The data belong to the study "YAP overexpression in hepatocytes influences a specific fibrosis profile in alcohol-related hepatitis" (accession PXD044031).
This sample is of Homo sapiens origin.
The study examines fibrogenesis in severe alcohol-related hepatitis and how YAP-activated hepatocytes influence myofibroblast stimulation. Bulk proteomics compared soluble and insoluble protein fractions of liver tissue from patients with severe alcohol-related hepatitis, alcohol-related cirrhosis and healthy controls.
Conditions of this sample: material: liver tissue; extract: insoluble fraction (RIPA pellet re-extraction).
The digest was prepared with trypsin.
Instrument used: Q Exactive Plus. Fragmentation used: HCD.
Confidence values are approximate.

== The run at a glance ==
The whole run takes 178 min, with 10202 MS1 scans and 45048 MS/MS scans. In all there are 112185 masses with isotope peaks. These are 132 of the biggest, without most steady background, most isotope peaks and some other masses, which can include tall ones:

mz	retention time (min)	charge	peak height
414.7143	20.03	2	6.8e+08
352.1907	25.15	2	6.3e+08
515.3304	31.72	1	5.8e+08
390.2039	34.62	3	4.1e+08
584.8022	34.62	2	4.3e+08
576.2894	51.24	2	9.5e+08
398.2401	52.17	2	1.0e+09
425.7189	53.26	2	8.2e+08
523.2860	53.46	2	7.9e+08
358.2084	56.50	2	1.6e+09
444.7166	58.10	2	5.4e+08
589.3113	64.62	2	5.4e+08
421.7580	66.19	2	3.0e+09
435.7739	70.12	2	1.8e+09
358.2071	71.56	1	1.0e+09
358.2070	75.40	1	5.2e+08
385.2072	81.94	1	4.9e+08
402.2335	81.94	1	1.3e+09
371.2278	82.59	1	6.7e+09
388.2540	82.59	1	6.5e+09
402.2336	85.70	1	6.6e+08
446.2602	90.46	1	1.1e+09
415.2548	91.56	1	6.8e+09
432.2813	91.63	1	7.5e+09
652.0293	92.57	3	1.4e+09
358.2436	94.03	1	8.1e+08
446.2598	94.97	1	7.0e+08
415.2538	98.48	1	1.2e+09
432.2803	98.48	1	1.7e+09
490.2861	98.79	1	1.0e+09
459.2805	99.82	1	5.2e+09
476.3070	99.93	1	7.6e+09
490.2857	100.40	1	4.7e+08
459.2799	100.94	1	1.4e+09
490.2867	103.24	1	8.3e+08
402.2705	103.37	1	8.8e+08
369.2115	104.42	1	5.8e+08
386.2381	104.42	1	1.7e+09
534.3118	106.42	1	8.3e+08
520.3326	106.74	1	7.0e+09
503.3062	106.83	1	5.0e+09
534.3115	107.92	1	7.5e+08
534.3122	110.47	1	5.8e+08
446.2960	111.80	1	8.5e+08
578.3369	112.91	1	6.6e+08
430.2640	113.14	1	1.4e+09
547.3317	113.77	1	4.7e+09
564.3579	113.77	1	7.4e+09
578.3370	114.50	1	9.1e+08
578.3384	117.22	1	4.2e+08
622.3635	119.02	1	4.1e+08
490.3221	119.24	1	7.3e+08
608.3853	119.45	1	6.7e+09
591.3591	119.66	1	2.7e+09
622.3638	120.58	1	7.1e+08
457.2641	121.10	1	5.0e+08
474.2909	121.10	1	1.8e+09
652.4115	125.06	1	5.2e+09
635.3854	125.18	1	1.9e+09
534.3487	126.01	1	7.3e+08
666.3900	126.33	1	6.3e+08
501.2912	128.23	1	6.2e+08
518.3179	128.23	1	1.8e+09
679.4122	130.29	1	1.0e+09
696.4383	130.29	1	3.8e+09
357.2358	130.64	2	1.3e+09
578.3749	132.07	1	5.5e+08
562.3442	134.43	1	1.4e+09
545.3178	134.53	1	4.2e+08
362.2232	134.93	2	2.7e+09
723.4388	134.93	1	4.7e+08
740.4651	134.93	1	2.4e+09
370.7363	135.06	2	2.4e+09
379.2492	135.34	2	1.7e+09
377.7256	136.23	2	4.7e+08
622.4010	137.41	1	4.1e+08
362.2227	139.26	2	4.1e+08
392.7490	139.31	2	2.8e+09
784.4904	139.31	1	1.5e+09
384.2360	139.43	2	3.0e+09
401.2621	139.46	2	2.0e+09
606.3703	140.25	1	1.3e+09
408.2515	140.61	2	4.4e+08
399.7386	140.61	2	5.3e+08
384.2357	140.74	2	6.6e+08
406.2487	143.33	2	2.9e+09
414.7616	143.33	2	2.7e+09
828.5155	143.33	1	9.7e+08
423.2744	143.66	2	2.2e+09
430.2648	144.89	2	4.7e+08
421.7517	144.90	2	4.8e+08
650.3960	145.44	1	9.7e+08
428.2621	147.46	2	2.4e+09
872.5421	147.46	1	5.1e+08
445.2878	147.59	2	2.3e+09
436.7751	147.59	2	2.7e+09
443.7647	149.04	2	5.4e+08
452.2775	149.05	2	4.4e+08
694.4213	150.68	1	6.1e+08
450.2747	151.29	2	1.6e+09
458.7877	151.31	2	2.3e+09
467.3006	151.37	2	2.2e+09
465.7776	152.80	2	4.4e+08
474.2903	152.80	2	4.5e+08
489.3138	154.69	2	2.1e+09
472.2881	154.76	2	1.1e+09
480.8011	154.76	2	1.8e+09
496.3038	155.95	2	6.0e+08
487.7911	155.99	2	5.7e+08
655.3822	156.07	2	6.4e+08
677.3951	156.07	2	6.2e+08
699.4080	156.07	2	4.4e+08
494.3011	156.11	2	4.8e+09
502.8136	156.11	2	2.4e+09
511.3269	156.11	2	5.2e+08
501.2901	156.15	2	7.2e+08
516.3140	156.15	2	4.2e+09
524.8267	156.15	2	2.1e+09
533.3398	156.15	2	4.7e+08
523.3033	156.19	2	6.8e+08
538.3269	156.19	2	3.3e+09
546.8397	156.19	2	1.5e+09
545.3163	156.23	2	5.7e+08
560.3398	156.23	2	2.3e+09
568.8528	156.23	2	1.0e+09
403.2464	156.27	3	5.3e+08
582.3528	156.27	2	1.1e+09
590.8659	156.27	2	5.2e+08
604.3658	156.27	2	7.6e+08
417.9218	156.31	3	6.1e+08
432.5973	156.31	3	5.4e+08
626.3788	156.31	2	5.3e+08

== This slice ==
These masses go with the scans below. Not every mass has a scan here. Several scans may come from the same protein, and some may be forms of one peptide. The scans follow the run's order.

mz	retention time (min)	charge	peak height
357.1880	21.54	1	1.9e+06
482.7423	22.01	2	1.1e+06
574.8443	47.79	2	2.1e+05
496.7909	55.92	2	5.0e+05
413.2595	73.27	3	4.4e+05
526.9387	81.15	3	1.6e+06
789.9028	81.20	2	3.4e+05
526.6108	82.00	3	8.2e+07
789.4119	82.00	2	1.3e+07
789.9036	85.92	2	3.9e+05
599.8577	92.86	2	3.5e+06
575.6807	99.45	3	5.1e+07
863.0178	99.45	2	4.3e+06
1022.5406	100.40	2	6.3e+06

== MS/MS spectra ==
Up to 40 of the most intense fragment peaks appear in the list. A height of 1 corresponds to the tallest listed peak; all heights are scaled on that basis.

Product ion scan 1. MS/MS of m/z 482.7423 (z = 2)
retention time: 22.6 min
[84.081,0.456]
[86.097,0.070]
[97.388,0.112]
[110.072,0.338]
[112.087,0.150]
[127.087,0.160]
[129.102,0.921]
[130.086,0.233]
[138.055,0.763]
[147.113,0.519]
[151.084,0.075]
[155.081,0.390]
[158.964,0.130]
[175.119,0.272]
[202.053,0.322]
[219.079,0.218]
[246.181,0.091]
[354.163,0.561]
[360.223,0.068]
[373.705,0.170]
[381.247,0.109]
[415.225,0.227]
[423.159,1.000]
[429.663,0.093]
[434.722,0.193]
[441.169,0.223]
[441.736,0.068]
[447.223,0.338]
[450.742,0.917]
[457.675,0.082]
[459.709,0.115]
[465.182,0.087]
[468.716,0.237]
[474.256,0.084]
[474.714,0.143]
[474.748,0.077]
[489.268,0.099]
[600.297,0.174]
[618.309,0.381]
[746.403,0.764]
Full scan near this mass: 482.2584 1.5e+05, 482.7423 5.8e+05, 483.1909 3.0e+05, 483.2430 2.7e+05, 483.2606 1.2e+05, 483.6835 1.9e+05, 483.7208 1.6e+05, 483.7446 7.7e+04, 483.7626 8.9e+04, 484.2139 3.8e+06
Call: AM[Oxidation]KEENVK (near certain)
From: Carbamoyl-phosphate synthase [ammonia], mitochondrial (CPS1, P31327)
Ion assignments:
129.102: y1-H2O
450.742: prec-CH4SO^2
746.403: y6
147.113: y1
84.081: imm. K-NH3
155.081: b2-CH4SO
618.309: y5
447.223: y7^2
130.086: y1-NH3
415.225: y7-CH4SO^2
219.079: b2
600.297: y5-H2O
373.705: y6^2
489.268: y4
246.181: y2
360.223: y3

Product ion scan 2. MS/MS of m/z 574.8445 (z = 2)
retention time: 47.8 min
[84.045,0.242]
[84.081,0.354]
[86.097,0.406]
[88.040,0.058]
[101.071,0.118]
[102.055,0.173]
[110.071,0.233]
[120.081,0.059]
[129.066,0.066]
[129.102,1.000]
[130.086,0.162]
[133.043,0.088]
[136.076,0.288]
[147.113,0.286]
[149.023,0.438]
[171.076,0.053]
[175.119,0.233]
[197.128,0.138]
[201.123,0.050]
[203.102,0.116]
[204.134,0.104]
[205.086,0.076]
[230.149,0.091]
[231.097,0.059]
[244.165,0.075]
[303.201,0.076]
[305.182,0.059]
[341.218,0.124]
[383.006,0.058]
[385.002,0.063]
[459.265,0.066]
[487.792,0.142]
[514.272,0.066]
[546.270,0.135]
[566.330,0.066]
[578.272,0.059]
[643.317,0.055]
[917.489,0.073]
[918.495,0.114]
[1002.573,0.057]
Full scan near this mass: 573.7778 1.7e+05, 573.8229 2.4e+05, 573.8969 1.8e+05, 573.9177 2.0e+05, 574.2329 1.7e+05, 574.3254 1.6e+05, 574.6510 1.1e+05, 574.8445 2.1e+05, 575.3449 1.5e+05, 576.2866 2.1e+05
Call: RGVLKEYGVK (toss-up)
From: Carbamoyl-phosphate synthase [ammonia], mitochondrial (CPS1, P31327), if the peptide is right
Ion assignments:
129.102: y1-H2O
86.097: imm. L/I
84.081: imm. K-NH3
136.076: imm. Y
147.113: y1
84.045: imm. E-H2O
102.055: imm. E
130.086: y1-NH3
487.792: y9-H2O^2
303.201: y3
566.330: prec-NH3^2
578.272: y5-NH3
1002.573: b9

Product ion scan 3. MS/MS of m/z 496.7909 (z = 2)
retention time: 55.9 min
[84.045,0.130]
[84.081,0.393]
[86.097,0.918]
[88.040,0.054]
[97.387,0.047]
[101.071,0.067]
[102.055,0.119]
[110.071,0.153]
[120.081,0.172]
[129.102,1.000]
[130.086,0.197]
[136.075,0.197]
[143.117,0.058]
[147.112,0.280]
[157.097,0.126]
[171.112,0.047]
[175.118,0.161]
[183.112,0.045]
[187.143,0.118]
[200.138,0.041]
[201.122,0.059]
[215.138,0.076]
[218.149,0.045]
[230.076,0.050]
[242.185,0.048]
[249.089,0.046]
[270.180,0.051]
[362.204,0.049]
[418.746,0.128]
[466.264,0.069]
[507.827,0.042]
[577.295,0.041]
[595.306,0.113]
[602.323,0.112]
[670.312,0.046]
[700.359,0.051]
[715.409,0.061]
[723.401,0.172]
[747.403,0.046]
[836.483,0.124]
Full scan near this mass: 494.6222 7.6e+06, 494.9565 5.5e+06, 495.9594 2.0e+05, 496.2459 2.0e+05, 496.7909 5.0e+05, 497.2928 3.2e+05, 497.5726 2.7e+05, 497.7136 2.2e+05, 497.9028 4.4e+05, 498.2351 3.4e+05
Call: GVLKEYGVK (near certain)
From: Carbamoyl-phosphate synthase [ammonia], mitochondrial (CPS1, P31327)
Ion assignments:
129.102: a2
86.097: imm. L/I
84.081: imm. K-NH3
147.112: y1
130.086: y1-NH3
136.075: imm. Y
723.401: y6
84.045: imm. E-H2O
418.746: y7^2
157.097: b2
836.483: y7
102.055: imm. E
595.306: y5
466.264: y4
270.180: b3
362.204: y6^2
242.185: a3
747.403: b7
577.295: y5-H2O

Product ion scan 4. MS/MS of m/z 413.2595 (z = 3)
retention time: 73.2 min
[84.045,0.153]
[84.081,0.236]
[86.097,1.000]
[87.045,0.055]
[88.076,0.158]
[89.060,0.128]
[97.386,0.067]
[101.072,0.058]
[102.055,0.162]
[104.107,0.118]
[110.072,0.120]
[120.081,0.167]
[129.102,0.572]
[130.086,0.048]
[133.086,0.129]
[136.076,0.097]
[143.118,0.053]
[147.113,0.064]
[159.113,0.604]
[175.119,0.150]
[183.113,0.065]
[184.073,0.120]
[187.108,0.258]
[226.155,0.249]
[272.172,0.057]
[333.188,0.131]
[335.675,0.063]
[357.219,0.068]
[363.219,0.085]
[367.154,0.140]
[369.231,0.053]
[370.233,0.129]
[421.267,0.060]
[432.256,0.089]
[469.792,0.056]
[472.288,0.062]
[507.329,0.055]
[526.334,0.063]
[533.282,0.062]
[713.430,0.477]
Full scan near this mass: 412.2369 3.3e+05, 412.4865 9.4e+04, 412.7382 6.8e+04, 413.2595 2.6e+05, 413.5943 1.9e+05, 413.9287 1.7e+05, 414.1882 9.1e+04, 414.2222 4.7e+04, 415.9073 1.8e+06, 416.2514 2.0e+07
Call: SVLPKPALVASR (near certain)
From: Carbamoyl-phosphate synthase [ammonia], mitochondrial (CPS1, P31327)
Ion assignments:
86.097: imm. L/I
159.113: a2
713.430: y7
187.108: b2
226.155: internal PK
84.081: imm. K-NH3
175.119: y1
333.188: y3
432.256: y4
357.219: y7^2
526.334: y10^2
421.267: y8^2
469.792: y9^2
507.329: b5-H2O

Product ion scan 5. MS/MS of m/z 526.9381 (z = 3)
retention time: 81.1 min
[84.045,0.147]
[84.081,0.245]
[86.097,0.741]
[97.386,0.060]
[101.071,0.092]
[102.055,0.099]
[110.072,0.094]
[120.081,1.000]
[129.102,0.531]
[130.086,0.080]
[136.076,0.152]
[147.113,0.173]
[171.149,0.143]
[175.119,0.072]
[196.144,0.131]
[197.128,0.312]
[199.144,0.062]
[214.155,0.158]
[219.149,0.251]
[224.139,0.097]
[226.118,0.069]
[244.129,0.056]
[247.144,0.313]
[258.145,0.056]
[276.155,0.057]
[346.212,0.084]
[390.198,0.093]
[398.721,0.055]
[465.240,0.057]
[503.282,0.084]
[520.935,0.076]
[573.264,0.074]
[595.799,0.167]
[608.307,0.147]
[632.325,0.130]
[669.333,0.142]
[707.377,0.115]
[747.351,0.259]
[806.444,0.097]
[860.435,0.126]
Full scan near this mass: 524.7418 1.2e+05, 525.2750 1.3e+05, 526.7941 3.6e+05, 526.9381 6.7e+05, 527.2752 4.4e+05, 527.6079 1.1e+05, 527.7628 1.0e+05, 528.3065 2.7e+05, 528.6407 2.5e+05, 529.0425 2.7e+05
Call: QLFSDKLN[Deamidated]EINEK (near certain)
From: Carbamoyl-phosphate synthase [ammonia], mitochondrial (CPS1, P31327)
Ion assignments:
120.081: imm. F
86.097: imm. L/I
129.102: y1-H2O
747.351: y6
84.081: imm. K-NH3
147.113: y1
595.799: y10^2
214.155: a2
84.045: imm. E-H2O
669.333: y11^2
632.325: y5
860.435: y7
102.055: imm. E
224.139: b2-H2O
390.198: y3
101.071: a1
503.282: y4
130.086: y1-NH3
520.935: prec-H2O^3
573.264: b5-H2O
276.155: y2
465.240: b8-H2O^2
244.129: internal DK
258.145: y2-H2O

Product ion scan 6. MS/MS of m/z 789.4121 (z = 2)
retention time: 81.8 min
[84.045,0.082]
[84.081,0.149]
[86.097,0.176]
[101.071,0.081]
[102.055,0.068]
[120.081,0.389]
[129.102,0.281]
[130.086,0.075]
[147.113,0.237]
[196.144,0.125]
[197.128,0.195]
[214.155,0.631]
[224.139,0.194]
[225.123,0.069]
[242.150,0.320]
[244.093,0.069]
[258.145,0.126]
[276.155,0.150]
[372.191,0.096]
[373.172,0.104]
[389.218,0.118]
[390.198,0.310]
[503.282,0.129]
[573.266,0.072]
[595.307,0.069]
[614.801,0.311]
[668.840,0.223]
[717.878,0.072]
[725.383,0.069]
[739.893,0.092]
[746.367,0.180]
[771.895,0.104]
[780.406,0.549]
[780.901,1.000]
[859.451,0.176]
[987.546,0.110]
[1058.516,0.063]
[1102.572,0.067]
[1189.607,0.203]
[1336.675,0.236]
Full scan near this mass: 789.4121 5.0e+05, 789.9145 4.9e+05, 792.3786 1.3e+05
Against scan 5, this peptide measures about 0.98 Da lighter. Recurring here: that scan's y1, y2, y3 and y4. Shifted by that mass, divided by the ion's charge: that scan's y6 to 746.367, y7 to 859.451, y10^2 to 595.307, y11^2 to 668.840.
Call: QLFSDKLNEINEK (near certain)
From: Carbamoyl-phosphate synthase [ammonia], mitochondrial (CPS1, P31327)
Ion assignments:
780.901: prec-NH3^2
214.155: a2
780.406: prec-H2O^2
120.081: imm. F
242.150: b2
390.198: y3
129.102: y1-H2O
147.113: y1
1336.675: y11
668.840: y11^2
1189.607: y10
224.139: b2-H2O
746.367: y6
86.097: imm. L/I
859.451: y7
276.155: y2
84.081: imm. K-NH3
503.282: y4
258.145: y2-H2O
389.218: b3
987.546: y8
373.172: y3-NH3
372.191: b3-NH3
84.045: imm. E-H2O
101.071: a1
130.086: y1-NH3
573.266: b5-H2O
725.383: y12^2
595.307: y10^2
225.123: b2-NH3
244.093: internal NE
102.055: imm. E
1102.572: y9
1058.516: b9-NH3

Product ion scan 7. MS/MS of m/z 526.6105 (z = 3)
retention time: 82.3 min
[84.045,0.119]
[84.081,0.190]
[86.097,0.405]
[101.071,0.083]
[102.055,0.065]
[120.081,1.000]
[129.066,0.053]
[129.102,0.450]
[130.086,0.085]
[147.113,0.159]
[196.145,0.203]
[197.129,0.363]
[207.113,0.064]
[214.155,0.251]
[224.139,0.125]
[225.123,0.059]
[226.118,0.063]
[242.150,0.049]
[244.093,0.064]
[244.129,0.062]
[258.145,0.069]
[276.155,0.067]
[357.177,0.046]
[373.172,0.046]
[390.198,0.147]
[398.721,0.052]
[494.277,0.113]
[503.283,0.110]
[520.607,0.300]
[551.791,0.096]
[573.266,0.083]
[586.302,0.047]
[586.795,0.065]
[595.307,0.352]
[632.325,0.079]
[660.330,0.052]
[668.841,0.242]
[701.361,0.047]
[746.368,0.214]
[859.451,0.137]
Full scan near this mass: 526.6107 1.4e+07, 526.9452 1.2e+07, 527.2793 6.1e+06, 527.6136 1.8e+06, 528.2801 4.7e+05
The same neutral mass as scan 6, in a different charge state and at about the same time. The peaks in common include that scan's y1, y2, y3, y4, y6, y7, y10^2 and y11^2.
Call: QLFSDKLNEINEK (near certain)
From: Carbamoyl-phosphate synthase [ammonia], mitochondrial (CPS1, P31327)
Ion assignments:
120.081: imm. F
129.102: y1-H2O
86.097: imm. L/I
595.307: y10^2
520.607: prec-H2O^3
214.155: a2
668.841: y11^2
746.368: y6
84.081: imm. K-NH3
147.113: y1
390.198: y3
859.451: y7
224.139: b2-H2O
84.045: imm. E-H2O
494.277: y8^2
503.283: y4
551.791: y9^2
130.086: y1-NH3
101.071: a1
573.266: b5-H2O
632.325: y5
258.145: y2-H2O
276.155: y2
102.055: imm. E
586.795: y10-NH3^2
244.093: internal NE
244.129: internal DK
225.123: b2-NH3
660.330: y11-NH3^2
242.150: b2
701.361: b6-H2O
586.302: b10-NH3^2
357.177: internal LNE
373.172: y3-NH3

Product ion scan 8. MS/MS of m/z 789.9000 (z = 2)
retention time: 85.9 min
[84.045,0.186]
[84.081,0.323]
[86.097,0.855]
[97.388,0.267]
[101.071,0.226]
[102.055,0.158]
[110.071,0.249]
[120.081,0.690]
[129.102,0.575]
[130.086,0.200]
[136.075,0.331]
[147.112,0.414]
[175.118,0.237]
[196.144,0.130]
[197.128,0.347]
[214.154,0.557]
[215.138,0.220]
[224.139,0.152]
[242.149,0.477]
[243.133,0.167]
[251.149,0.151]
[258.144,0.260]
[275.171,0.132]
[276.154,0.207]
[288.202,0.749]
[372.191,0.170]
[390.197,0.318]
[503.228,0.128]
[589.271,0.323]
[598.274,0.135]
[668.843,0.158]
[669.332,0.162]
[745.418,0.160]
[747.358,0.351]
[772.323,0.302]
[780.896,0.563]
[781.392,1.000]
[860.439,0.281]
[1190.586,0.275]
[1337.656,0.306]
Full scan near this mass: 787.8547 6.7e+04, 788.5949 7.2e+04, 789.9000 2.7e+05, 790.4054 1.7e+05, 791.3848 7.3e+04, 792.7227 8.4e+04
Same neutral mass as scan 5, in a different charge state, but 5 min later. The peaks in common include that scan's y1, y2, y3, y6, y7 and y11^2.
Call: QLFSDKLN[Deamidated]EINEK (likely) / QLFSDKLNEIN[Deamidated]EK (long shot)
These differ only in where the modification sits.
From: Carbamoyl-phosphate synthase [ammonia], mitochondrial (CPS1, P31327)
Ion assignments (top candidate):
781.392: prec-NH3^2
86.097: imm. L/I
120.081: imm. F
129.102: y1-H2O
780.896: prec-H2O^2
214.154: a2
242.149: b2
147.112: y1
747.358: y6
84.081: imm. K-NH3
390.197: y3
1337.656: y11
860.439: y7
1190.586: y10
258.144: y2-H2O
101.071: a1
215.138: internal EI-CO
276.154: y2
130.086: y1-NH3
84.045: imm. E-H2O
372.191: b3-NH3
243.133: internal EI
669.332: y11^2
102.055: imm. E
224.139: b2-H2O

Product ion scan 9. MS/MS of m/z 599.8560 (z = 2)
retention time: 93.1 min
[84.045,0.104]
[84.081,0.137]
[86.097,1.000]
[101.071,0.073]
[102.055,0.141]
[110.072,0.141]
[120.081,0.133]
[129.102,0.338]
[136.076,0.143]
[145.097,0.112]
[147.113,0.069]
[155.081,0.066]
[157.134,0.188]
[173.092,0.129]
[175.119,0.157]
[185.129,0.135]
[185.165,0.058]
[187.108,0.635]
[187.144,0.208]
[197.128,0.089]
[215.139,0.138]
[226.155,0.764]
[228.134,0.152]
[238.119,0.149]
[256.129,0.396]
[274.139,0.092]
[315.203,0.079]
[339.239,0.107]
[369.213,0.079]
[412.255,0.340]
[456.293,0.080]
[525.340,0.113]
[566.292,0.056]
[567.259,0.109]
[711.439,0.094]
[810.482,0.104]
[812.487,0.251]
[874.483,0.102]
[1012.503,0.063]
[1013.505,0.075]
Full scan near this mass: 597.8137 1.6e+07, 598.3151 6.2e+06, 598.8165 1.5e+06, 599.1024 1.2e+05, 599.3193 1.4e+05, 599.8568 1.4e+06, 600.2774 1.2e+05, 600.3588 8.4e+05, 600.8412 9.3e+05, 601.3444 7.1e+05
Call: ATTITSVLPKPA (near certain)
From: Carbamoyl-phosphate synthase [ammonia], mitochondrial (CPS1, P31327)
Ion assignments:
86.097: imm. L/I
226.155: internal PK
187.108: y2
256.129: b3-H2O
412.255: y4
812.487: y8
187.144: internal TI-CO
215.139: internal TI
84.081: imm. K-NH3
173.092: b2
525.340: y5
145.097: a2
339.239: internal LPK
711.439: y7
274.139: b3
197.128: internal TI-H2O
315.203: y3
369.213: b4-H2O
155.081: b2-H2O

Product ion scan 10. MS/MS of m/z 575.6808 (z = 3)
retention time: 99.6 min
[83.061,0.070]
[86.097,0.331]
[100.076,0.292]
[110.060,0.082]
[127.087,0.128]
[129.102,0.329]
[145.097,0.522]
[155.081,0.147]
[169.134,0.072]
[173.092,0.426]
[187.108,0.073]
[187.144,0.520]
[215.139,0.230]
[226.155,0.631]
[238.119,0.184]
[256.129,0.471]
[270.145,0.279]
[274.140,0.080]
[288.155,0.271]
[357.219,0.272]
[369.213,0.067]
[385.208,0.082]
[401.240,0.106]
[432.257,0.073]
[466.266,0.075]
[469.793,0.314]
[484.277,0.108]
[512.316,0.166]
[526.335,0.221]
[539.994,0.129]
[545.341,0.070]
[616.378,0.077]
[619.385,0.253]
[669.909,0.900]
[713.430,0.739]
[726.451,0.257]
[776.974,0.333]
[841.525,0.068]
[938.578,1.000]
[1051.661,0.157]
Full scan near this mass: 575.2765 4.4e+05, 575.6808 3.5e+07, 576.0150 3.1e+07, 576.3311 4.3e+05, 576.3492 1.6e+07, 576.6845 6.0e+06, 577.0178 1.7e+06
Relative to scan 4, this peptide measures about 487.26 Da heavier. Shared peaks include scan 4's y4, y7, y7^2, y9^2 and y10^2.
Call: ATTITSVLPKPALVASR (near certain)
From: Carbamoyl-phosphate synthase [ammonia], mitochondrial (CPS1, P31327)
Ion assignments:
938.578: y9
669.909: y13^2
713.430: y7
226.155: internal PK
145.097: a2
187.144: internal TI-CO
256.129: b3-H2O
173.092: b2
776.974: y15^2
86.097: imm. L/I
469.793: y9^2
270.145: internal TSV-H2O
357.219: y7^2
288.155: internal TSV
726.451: y14^2
619.385: y12^2
215.139: internal TI
526.335: y10^2
1051.661: y10
155.081: b2-H2O
401.240: internal ITSV
274.140: b3
616.378: y6
187.108: internal SV
432.257: y4
545.341: y5
841.525: y8
369.213: b4-H2O

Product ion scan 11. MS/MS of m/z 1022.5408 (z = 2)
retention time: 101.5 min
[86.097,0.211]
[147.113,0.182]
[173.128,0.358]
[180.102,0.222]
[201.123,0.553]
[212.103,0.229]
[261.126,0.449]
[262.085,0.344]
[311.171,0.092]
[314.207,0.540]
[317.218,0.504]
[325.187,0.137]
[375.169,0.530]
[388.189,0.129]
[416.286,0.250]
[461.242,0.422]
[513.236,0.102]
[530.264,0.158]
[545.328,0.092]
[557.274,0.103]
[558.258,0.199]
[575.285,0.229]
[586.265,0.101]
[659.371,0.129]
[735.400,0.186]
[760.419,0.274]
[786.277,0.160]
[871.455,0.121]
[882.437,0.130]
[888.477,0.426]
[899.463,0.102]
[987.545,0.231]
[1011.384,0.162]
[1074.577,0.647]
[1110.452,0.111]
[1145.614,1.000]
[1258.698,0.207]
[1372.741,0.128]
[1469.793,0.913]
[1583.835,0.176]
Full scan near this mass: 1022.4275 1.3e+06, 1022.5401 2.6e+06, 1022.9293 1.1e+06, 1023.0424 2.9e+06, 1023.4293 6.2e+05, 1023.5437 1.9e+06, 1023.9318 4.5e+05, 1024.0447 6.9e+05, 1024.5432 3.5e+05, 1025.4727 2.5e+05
Call: TVLM[Oxidation]NPNIASVQTNEVGLK (near certain)
From: Carbamoyl-phosphate synthase [ammonia], mitochondrial (CPS1, P31327)
Ion assignments:
1145.614: y11
1469.793: y14
1074.577: y10
201.123: b2
314.207: b3
375.169: internal LM[Oxidation]N
317.218: y3
261.126: internal LM[Oxidation]
888.477: y8
461.242: b4
173.128: a2
262.085: internal M[Oxidation]N
760.419: y7
416.286: y4
987.545: y9
212.103: internal NP
575.285: b5
86.097: imm. L/I
1258.698: y12
558.258: b5-NH3
735.400: y14^2
147.113: y1
1583.835: y15
325.187: internal PNI
882.437: b8-NH3
659.371: y6
1372.741: y13
871.455: y8-NH3
557.274: b5-H2O
899.463: b8
545.328: y5

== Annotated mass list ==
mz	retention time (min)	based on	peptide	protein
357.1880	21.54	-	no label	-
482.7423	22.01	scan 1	AM[Oxidation]KEENVK	CPS1
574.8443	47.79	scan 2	RGVLKEYGVK (uncertain)	CPS1, if the peptide is right
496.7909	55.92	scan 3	GVLKEYGVK	CPS1
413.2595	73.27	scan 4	SVLPKPALVASR	CPS1
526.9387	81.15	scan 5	QLFSDKLN[Deamidated]EINEK	CPS1
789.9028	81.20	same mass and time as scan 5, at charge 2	QLFSDKLN[Deamidated]EINEK	CPS1
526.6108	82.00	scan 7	QLFSDKLNEINEK	CPS1
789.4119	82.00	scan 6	QLFSDKLNEINEK	CPS1
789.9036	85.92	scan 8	QLFSDKLN[Deamidated]EINEK (site uncertain)	CPS1
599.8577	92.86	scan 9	ATTITSVLPKPA	CPS1
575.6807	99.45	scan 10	ATTITSVLPKPALVASR	CPS1
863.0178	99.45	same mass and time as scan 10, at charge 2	ATTITSVLPKPALVASR	CPS1
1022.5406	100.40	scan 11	TVLM[Oxidation]NPNIASVQTNEVGLK	CPS1

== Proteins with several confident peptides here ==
- Scans 1, 3, 4, 5, 6, 7, 8, 9, 10 and 11: 7 peptides of Carbamoyl-phosphate synthase [ammonia], mitochondrial (CPS1, P31327). These scans cover residues 403-419, 451-477, 524-532 and 548-560 of its 1500 residues. Scan 2 may belong here too.